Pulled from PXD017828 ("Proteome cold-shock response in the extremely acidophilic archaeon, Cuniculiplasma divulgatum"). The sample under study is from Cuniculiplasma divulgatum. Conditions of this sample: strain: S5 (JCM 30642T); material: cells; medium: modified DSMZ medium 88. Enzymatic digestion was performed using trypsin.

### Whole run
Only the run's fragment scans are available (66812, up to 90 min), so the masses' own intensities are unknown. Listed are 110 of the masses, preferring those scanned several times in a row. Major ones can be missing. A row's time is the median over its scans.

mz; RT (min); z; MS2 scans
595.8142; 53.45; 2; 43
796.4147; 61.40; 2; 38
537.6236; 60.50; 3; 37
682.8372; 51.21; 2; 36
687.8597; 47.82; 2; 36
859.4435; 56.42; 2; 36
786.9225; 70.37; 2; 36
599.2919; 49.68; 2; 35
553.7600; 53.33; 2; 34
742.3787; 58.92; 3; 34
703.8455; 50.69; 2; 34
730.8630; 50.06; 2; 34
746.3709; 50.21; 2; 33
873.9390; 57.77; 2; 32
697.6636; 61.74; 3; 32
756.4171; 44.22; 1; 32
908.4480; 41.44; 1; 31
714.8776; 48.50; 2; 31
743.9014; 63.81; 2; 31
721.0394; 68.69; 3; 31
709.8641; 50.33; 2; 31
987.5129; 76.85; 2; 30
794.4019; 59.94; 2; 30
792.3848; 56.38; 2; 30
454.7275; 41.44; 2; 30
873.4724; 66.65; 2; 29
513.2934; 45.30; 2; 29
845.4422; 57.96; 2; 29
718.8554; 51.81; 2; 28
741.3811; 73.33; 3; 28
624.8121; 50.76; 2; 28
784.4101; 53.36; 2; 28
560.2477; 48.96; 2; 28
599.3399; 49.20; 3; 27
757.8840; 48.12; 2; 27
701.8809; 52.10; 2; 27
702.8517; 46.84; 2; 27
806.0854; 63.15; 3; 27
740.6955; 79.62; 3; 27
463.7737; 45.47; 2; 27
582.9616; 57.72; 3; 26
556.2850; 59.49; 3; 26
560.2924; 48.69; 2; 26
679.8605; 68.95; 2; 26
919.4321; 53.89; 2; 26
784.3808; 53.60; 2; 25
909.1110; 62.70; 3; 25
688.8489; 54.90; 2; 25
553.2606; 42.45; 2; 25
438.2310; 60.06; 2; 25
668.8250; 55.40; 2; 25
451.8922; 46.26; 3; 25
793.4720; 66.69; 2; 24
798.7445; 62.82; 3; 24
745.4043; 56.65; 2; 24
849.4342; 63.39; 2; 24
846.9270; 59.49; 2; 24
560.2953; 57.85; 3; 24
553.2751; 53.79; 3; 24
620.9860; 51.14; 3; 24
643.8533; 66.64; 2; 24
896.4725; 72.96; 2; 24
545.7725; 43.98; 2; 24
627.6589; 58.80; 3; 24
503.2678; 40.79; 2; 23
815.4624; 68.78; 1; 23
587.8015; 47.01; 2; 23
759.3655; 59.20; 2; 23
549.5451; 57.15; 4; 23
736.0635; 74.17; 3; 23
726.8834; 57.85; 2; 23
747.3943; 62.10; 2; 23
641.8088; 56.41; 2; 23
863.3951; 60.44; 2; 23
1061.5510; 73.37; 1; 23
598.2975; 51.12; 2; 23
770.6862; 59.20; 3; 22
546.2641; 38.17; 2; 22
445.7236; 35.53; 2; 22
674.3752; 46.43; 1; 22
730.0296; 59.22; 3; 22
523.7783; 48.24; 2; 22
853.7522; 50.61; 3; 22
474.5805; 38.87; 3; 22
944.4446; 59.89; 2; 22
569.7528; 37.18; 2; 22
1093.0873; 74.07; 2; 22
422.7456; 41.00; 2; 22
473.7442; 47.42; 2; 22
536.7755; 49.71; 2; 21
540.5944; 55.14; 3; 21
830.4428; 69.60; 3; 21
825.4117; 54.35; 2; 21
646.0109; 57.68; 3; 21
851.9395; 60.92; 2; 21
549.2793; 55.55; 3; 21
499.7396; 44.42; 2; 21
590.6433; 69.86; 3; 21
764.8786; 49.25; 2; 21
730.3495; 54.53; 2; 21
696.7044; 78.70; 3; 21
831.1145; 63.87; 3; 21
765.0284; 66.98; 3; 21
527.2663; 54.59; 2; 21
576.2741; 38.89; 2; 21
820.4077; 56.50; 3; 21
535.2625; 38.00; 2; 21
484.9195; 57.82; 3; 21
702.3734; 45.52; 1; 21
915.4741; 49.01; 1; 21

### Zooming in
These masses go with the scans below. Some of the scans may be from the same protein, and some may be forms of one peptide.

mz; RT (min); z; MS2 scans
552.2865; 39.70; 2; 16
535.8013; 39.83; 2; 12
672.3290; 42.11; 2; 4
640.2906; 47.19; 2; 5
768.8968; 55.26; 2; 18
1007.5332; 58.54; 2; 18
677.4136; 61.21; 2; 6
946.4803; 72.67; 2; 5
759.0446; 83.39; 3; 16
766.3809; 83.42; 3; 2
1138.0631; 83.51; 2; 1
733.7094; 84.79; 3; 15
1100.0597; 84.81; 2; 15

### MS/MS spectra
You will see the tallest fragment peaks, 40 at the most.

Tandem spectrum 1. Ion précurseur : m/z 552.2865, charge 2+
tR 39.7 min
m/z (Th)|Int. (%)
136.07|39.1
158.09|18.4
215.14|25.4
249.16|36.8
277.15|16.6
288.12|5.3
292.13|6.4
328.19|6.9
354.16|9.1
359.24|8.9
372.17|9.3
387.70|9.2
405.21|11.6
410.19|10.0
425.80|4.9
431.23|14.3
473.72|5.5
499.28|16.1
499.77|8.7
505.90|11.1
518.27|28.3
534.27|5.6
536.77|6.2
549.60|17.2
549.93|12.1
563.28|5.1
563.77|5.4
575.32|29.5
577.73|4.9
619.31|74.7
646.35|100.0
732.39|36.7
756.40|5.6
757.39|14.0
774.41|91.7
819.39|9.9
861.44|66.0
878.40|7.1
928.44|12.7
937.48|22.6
Identified fragments:
- y4, 431.23
- y5 +S, 518.27
- y6 +T, 619.31
- y7 +L, 732.39
- y8 +E, 861.44
- b3 +EIE, 372.17
- y1-NH3, 158.09
- b3-H2O, 354.16
- a2, 215.14
Peptide: EIELTSGAQR
Estimated confidence: near certain
From: Aspartate--tRNA(Asp) ligase (aspS, A0A1N5TJ42)

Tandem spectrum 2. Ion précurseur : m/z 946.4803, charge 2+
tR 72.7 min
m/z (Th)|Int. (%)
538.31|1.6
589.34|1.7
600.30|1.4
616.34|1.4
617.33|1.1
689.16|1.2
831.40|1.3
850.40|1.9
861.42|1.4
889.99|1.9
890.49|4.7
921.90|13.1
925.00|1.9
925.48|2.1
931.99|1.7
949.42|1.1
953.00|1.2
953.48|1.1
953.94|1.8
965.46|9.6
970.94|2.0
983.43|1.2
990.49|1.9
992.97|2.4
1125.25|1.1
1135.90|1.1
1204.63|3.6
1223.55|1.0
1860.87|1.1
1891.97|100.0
Identified fragments:
- y5, 616.34
- y8 +MGW, 990.49
- y10 +TL, 1204.63
- precursor, 1891.97
Peptide: LTSGESITLMGWAQEIR
Estimated confidence: toss-up
From: Aspartate--tRNA(Asp) ligase (aspS, A0A1N5TJ42), if the peptide is right

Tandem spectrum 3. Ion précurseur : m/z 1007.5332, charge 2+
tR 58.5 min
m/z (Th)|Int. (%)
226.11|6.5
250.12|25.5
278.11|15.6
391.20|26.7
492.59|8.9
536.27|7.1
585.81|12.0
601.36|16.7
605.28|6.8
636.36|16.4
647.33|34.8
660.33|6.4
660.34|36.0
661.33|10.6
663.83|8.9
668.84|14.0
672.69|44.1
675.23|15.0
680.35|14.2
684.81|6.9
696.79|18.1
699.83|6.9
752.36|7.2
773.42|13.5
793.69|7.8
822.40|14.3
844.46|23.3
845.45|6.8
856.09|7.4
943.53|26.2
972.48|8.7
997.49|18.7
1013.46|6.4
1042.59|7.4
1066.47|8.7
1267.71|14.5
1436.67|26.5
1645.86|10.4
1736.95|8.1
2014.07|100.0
Identified fragments:
- y6, 660.33
- y7 +I, 773.42
- y8 +A, 844.46
- y9 +V, 943.53
- y10 +V, 1042.59
- y12 +PQ, 1267.71
- y16, 1736.95
- b2 +NY, 278.11
- b3 +I, 391.20
- b8, 972.48
- a2, 250.12
- precursor, 2014.07
Peptide: NYIIENPQVVAIEAQGQK
Estimated confidence: very likely
From: Nascent polypeptide-associated complex protein (nac, A0A1N5SP49)

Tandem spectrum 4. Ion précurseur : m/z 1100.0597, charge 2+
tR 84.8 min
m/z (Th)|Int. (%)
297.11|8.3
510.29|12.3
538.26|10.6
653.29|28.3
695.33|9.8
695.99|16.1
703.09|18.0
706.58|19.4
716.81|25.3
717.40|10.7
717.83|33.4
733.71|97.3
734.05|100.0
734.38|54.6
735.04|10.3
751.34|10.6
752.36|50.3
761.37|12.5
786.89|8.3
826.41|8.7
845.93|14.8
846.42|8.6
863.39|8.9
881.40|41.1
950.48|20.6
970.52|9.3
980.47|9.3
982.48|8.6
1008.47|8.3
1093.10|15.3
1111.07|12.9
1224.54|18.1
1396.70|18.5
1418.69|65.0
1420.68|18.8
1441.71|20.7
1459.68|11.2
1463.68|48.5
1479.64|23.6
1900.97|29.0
Identified fragments:
- y4, 538.26
- y5 +D, 653.29
- y6 +V, 752.36
- y7 +E, 881.40
- y8 +V, 980.47
- y10 +DE, 1224.54
- y17^2, 950.48
- b5, 510.29
- y7-H2O, 863.39
- y12-H2O, 1418.69
Peptide: AEVPLPVGIVDEVEVDFDTR
Estimated confidence: very likely
From: Aspartate--tRNA(Asp) ligase (aspS, A0A1N5TJ42)

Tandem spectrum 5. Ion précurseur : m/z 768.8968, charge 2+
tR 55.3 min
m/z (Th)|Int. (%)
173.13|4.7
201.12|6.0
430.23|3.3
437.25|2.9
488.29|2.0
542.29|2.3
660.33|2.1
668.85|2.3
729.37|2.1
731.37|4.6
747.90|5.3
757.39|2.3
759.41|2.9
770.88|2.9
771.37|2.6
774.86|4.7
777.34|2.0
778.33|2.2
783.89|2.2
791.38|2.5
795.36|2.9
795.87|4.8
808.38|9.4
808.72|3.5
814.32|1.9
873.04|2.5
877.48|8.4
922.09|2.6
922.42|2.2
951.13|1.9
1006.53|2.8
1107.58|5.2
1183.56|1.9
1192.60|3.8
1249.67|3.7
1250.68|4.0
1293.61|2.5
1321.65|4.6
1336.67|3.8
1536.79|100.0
Identified fragments:
- y9, 877.48
- y10 +E, 1006.53
- y11 +T, 1107.58
- y13 +AA, 1249.67
- y14 +S, 1336.67
- y14^2, 668.85
- b2 +TV, 201.12
- b5 +SAA, 430.23
- b7 +TE, 660.33
- a2, 173.13
- precursor, 1536.79
- y13 isotope, 1250.68
Peptide: TVSAATEGGAELFGVK
Estimated confidence: very likely
From: Aspartate--tRNA(Asp) ligase (aspS, A0A1N5TJ42)

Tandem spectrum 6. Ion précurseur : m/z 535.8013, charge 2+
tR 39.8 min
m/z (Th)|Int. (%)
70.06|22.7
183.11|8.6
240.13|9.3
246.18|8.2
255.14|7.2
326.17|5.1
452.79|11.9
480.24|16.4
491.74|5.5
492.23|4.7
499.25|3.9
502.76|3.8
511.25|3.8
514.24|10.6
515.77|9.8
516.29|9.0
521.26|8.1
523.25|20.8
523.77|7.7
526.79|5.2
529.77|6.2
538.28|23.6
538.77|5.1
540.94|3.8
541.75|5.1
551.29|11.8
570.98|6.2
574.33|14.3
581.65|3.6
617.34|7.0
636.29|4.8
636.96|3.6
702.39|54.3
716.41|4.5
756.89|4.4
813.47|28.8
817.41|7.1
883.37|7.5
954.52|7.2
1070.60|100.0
Identified fragments:
- y4, 516.29
- y5 +T, 617.34
- y6 +V, 716.41
- y7 +P, 813.47
- y2-NH3, 255.14
- b2-H2O, 240.13
- b5-NH3, 538.28
- precursor-H2O^2, 526.79
- precursor, 1070.60
Peptide: EKPVTPFPR
Estimated confidence: near certain
From: Aspartate--tRNA(Asp) ligase (aspS, A0A1N5TJ42)

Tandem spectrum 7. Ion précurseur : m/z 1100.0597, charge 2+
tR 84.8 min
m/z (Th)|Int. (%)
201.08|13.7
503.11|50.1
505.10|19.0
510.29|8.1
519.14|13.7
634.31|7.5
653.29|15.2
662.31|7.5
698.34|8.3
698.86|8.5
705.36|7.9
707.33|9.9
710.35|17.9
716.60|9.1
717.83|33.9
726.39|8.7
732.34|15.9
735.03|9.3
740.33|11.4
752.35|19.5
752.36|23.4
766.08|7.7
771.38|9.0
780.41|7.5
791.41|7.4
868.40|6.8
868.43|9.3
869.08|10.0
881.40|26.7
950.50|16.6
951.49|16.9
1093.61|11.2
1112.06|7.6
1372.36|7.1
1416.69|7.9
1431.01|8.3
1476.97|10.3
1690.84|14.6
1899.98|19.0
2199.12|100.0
Same precursor as scan 4 and at about the same time. The peaks in common include that scan's b5, y5, y6, y7 and y17^2.
Identified fragments:
- y5, 653.29
- y6 +V, 752.35
- y7 +E, 881.40
- y11^2, 662.31
- y17, 1899.98
- y17^2, 950.50
- b2 +AE, 201.08
- b5 +VPL, 510.29
- y12-NH3^2, 710.35
- precursor, 2199.12
Peptide: AEVPLPVGIVDEVEVDFDTR
Estimated confidence: very likely
From: Aspartate--tRNA(Asp) ligase (aspS, A0A1N5TJ42)

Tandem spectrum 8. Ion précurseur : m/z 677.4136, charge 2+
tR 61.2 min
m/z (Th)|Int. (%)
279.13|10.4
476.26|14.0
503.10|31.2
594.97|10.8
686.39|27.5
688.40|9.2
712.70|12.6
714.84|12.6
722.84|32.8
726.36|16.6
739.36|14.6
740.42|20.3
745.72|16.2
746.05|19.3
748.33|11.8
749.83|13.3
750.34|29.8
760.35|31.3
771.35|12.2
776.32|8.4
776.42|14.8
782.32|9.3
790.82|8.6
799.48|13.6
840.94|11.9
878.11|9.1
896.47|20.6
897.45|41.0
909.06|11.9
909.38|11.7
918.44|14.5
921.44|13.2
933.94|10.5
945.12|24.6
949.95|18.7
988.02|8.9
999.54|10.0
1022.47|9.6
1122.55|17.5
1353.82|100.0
Identified fragments:
- y6, 686.39
- y7 +L, 799.48
- precursor, 1353.82
Peptide: LTQVILGLNNIR
Estimated confidence: toss-up
From: Aspartate--tRNA(Asp) ligase (aspS, A0A1N5TJ42), if the peptide is right

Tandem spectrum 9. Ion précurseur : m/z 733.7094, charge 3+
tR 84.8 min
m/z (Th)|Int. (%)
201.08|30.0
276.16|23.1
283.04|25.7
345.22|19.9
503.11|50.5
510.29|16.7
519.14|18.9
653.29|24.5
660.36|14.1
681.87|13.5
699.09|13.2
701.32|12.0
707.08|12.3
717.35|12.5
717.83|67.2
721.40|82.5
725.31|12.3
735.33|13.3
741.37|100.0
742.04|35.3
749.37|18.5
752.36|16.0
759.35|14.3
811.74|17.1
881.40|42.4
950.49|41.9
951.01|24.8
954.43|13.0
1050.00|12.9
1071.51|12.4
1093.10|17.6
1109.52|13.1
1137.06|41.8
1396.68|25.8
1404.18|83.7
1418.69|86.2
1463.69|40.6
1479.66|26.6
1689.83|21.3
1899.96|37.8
Same neutral mass as scan 4, in a different charge state and at about the same time. Recurring here: that scan's b5, y5, y6, y7 and y17^2.
Identified fragments:
- y2 +TR, 276.16
- y5 +DFD, 653.29
- y6 +V, 752.36
- y7 +E, 881.40
- y9 +EV, 1109.52
- y15, 1689.83
- y17 +PL, 1899.96
- y17^2, 950.49
- b2 +AE, 201.08
- b5 +VPL, 510.29
- y6-NH3, 735.33
- y12-H2O, 1418.69
Peptide: AEVPLPVGIVDEVEVDFDTR
Estimated confidence: very likely
From: Aspartate--tRNA(Asp) ligase (aspS, A0A1N5TJ42)

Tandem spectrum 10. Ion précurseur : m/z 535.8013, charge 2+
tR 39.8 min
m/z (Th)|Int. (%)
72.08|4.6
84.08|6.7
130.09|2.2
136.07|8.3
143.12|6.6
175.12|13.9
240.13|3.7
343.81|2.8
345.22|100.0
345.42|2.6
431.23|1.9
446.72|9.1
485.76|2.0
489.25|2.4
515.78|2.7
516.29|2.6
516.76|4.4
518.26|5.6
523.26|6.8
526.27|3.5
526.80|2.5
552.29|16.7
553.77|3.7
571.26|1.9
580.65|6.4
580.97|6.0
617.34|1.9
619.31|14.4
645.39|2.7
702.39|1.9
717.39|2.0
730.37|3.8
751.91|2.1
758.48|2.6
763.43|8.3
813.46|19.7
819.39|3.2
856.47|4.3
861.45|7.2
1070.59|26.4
Same precursor as scan 6 and at about the same time. Recurring here: scan 6's y4, y5 and y7.
Identified fragments:
- y1 +R, 175.12
- y4 +PFP, 516.29
- y5 +T, 617.34
- y7 +PV, 813.46
- b2-H2O, 240.13
- precursor-H2O^2, 526.80
- precursor, 1070.59
Peptide: EKPVTPFPR
Estimated confidence: very likely
From: Aspartate--tRNA(Asp) ligase (aspS, A0A1N5TJ42)

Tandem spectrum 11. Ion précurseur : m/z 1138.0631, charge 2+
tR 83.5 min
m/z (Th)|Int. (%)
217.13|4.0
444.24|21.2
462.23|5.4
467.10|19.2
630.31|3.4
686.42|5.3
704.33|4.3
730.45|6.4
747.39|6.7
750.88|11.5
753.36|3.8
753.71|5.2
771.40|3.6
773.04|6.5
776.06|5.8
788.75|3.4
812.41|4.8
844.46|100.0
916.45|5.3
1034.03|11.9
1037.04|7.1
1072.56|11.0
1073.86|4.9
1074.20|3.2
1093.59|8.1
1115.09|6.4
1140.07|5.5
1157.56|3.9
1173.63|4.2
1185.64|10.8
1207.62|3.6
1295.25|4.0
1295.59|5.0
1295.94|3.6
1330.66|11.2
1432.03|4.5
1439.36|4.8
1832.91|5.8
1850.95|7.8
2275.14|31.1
Identified fragments:
- y4, 444.24
- y7 +NNV, 771.40
- y20^2, 1072.56
- a2, 217.13
- precursor, 2275.14
Peptide: MLEESIAAGVENFLNNVPEAK
Estimated confidence: toss-up
From: Aspartate--tRNA(Asp) ligase (aspS, A0A1N5TJ42), if the peptide is right

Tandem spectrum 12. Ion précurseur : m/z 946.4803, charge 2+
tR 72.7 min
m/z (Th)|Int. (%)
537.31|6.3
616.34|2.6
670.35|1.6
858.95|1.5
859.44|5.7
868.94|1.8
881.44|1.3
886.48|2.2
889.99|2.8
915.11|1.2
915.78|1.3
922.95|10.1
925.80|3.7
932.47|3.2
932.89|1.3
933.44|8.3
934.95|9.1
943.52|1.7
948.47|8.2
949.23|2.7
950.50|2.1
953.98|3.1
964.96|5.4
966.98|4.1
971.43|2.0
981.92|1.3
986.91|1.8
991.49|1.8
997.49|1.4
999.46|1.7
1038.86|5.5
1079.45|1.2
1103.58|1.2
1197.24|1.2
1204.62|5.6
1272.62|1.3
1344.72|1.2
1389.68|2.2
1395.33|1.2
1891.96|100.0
Identified fragments:
- y5, 616.34
- y7 +GW, 859.44
- y9 +LM, 1103.58
- y10 +T, 1204.62
- y16-NH3^2, 881.44
- b7-H2O, 670.35
- precursor, 1891.96
Peptide: LTSGESITLMGWAQEIR
Estimated confidence: very likely
From: Aspartate--tRNA(Asp) ligase (aspS, A0A1N5TJ42)

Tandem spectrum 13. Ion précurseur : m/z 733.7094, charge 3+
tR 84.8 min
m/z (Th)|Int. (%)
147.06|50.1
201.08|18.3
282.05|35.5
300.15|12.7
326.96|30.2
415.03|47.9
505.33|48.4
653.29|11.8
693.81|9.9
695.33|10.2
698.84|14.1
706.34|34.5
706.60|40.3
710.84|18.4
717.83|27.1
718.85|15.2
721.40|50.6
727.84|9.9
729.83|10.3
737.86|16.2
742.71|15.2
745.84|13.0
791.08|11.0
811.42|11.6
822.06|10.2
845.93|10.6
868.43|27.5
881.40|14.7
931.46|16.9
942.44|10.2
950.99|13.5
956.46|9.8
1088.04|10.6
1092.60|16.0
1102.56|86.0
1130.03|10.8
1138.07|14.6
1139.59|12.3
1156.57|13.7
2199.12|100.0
The same precursor as scan 9 and at about the same time. Recurring here: scan 9's b2, y5 and y7.
Identified fragments:
- y5, 653.29
- y7 +EV, 881.40
- y12^2, 718.85
- b2 +AE, 201.08
- b3 +V, 300.15
- precursor, 2199.12
Peptide: AEVPLPVGIVDEVEVDFDTR
Estimated confidence: very likely
From: Aspartate--tRNA(Asp) ligase (aspS, A0A1N5TJ42)

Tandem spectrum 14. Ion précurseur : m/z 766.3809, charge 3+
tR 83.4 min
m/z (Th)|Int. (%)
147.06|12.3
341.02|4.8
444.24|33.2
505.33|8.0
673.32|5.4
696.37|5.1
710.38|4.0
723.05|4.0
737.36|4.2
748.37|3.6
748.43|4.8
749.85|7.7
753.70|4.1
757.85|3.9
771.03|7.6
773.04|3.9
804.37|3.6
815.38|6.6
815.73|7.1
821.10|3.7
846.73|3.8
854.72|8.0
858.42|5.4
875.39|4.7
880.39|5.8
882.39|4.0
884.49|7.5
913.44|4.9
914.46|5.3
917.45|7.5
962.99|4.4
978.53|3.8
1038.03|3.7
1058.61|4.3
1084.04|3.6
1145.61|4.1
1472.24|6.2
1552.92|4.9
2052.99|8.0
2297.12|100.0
Identified fragments:
- y4, 444.24
- y8, 884.49
- y10 +NF, 1145.61
- y19, 2052.99
- precursor, 2297.12
Peptide: MLEESIAAGVENFLNNVPEAK + a sodium ion in place of a proton (+21.982 Da) (site open)
Estimated confidence: long shot
From: Aspartate--tRNA(Asp) ligase (aspS, A0A1N5TJ42), if the peptide is right

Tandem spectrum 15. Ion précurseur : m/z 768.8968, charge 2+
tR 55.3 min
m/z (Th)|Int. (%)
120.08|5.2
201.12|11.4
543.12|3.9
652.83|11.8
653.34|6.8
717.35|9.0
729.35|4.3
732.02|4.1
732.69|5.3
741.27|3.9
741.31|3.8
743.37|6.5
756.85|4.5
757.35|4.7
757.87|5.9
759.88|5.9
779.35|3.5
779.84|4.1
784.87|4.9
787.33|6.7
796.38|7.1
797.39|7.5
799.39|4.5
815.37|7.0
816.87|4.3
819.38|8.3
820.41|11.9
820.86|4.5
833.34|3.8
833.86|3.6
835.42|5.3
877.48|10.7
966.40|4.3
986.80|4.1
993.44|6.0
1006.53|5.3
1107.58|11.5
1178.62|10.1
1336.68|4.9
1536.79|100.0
The same precursor as scan 5 and at about the same time. The peaks in common include that scan's y9, y10, y11 and y14.
Identified fragments:
- y9, 877.48
- y10 +E, 1006.53
- y11 +T, 1107.58
- y12 +A, 1178.62
- y14 +SA, 1336.68
- b8, 717.35
Peptide: TVSAATEGGAELFGVK
Estimated confidence: very likely
From: Aspartate--tRNA(Asp) ligase (aspS, A0A1N5TJ42)

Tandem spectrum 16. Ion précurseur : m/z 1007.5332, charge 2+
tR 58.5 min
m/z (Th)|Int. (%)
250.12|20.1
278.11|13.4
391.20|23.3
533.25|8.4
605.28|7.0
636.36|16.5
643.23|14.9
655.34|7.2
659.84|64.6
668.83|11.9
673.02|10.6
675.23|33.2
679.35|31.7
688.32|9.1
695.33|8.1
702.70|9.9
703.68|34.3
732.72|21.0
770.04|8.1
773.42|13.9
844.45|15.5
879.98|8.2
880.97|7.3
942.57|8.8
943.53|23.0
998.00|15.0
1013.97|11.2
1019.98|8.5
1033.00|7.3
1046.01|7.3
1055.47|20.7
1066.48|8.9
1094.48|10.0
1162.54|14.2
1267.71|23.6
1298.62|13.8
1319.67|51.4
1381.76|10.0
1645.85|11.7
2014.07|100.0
Same precursor as scan 3 and at about the same time. The peaks in common include scan 3's b2, b3, y7, y8, y9 and y12.
Identified fragments:
- y7, 773.42
- y8 +A, 844.45
- y9 +V, 943.53
- y12 +PQV, 1267.71
- y13 +N, 1381.76
- b2 +NY, 278.11
- b3 +I, 391.20
- a2, 250.12
- precursor, 2014.07
Peptide: NYIIENPQVVAIEAQGQK
Estimated confidence: very likely
From: Nascent polypeptide-associated complex protein (nac, A0A1N5SP49)

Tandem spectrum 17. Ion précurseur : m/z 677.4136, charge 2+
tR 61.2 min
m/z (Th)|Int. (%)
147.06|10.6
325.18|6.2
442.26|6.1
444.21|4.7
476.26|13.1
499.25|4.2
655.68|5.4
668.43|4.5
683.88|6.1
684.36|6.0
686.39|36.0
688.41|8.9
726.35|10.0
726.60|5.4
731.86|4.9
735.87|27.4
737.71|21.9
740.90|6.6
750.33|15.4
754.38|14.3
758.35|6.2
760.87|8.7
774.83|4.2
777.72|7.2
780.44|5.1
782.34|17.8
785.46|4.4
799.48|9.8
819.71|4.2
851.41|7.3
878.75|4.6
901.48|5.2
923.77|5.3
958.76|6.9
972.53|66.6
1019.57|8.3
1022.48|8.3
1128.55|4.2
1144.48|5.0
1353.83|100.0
Identified fragments:
- y6, 686.39
- y7 +L, 799.48
- b4, 442.26
- b6 +IL, 668.43
- b3-H2O, 325.18
- precursor, 1353.83
Peptide: LTQVILGLNNIR
Estimated confidence: very likely
From: Aspartate--tRNA(Asp) ligase (aspS, A0A1N5TJ42)

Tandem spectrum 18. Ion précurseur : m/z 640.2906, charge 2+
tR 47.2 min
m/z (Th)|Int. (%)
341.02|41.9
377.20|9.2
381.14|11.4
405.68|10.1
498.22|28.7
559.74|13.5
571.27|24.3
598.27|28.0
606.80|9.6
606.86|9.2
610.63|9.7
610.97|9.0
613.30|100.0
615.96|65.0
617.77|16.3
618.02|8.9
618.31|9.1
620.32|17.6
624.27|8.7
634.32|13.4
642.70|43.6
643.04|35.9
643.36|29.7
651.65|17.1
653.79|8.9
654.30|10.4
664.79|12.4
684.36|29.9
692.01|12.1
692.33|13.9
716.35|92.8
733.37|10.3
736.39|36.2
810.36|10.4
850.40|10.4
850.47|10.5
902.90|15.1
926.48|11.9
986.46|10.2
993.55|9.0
Identified fragments:
- y6, 716.35
Peptide: EGTEFPEDDIK
Estimated confidence: toss-up
From: Nascent polypeptide-associated complex protein (nac, A0A1N5SP49), if the peptide is right

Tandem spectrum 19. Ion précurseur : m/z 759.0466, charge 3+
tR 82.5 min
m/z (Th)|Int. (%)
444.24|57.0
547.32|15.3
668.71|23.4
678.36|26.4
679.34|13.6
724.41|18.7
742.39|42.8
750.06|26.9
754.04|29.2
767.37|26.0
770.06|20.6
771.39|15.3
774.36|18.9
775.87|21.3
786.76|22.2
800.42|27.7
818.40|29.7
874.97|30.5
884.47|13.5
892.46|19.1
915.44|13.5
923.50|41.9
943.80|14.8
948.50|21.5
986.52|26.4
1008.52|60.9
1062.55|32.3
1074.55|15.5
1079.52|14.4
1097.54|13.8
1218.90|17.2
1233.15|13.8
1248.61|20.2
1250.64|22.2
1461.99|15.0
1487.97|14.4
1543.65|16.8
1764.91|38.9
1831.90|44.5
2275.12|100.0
Identified fragments:
- y4, 444.24
- y7 +NNV, 771.39
- y8 +L, 884.47
- b7, 774.36
- b17, 1831.90
- y12-H2O^2, 678.36
- y14-H2O^2, 742.39
Peptide: MLEESIAAGVENFLNNVPEAK
Estimated confidence: toss-up
From: Aspartate--tRNA(Asp) ligase (aspS, A0A1N5TJ42), if the peptide is right

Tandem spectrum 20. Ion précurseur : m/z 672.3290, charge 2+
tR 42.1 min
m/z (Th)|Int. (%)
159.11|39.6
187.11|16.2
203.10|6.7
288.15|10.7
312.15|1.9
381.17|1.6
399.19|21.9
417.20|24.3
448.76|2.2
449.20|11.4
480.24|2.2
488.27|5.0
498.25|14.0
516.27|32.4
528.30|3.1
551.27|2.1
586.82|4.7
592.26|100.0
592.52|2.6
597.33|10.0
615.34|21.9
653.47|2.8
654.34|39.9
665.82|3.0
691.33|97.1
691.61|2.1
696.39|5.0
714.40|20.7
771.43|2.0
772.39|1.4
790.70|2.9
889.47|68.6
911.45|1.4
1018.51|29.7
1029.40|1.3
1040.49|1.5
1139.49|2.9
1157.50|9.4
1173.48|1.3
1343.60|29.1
Identified fragments: none
Peptide: no peptide assigned

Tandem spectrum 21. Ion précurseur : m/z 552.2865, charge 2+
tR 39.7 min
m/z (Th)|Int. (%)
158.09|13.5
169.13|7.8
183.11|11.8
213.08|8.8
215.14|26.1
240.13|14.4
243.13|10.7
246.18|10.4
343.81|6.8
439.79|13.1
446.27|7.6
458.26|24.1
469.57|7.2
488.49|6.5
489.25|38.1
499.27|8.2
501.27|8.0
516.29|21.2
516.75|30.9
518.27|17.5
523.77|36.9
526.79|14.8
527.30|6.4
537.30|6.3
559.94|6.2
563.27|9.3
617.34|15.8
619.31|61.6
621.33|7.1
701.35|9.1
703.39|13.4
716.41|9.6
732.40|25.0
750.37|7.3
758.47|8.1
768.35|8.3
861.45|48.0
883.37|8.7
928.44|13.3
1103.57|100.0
The same precursor as scan 1 and at about the same time. Recurring here: scan 1's y5, y6, y7 and y8.
Identified fragments:
- y5, 518.27
- y6 +T, 619.31
- y7 +L, 732.40
- y8 +E, 861.45
- b2 +EI, 243.13
- y1-NH3, 158.09
- a2, 215.14
- precursor, 1103.57
Peptide: EIELTSGAQR
Estimated confidence: very likely
From: Aspartate--tRNA(Asp) ligase (aspS, A0A1N5TJ42)

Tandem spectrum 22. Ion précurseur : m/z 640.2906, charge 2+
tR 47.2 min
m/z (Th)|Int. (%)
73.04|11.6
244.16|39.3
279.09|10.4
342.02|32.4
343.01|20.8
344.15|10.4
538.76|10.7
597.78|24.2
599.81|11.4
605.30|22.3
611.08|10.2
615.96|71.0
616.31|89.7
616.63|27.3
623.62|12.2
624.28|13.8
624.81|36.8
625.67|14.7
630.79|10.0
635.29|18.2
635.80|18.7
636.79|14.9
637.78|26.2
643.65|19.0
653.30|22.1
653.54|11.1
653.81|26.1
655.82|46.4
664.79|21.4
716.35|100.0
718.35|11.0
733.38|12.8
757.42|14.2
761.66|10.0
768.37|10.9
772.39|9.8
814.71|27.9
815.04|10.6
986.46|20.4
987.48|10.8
Identified fragments:
- y6, 716.35
Peptide: EGTEFPEDDIK
Estimated confidence: toss-up
From: Nascent polypeptide-associated complex protein (nac, A0A1N5SP49), if the peptide is right

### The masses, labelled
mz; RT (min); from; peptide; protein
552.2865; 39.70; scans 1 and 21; EIELTSGAQR; aspS
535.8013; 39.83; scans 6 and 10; EKPVTPFPR; aspS
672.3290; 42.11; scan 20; unassigned; -
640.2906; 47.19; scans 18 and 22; EGTEFPEDDIK (uncertain); nac, if the peptide is right
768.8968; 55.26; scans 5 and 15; TVSAATEGGAELFGVK; aspS
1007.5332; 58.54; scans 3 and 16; NYIIENPQVVAIEAQGQK; nac
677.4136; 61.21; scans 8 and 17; LTQVILGLNNIR; aspS
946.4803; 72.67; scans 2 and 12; LTSGESITLMGWAQEIR; aspS
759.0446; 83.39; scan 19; MLEESIAAGVENFLNNVPEAK (uncertain); aspS, if the peptide is right
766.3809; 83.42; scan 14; MLEESIAAGVENFLNNVPEAK with a sodium ion in place of a proton (+21.982 Da) (unlocalised) (only a guess); aspS, if the peptide is right
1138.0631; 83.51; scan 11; MLEESIAAGVENFLNNVPEAK (uncertain); aspS, if the peptide is right
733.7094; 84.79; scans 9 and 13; AEVPLPVGIVDEVEVDFDTR; aspS
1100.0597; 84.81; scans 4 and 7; AEVPLPVGIVDEVEVDFDTR; aspS

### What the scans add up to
- Scans 1, 4, 5, 6, 7, 9, 10, 12, 13, 15, 17 and 21: 6 peptides of Aspartate--tRNA(Asp) ligase (aspS, A0A1N5TJ42). These scans cover residues 12-28, 97-116, 160-175, 268-276, 348-357 and 402-413 of its 427 residues. Scans 2, 8, 11, 14 and 19 may belong here too.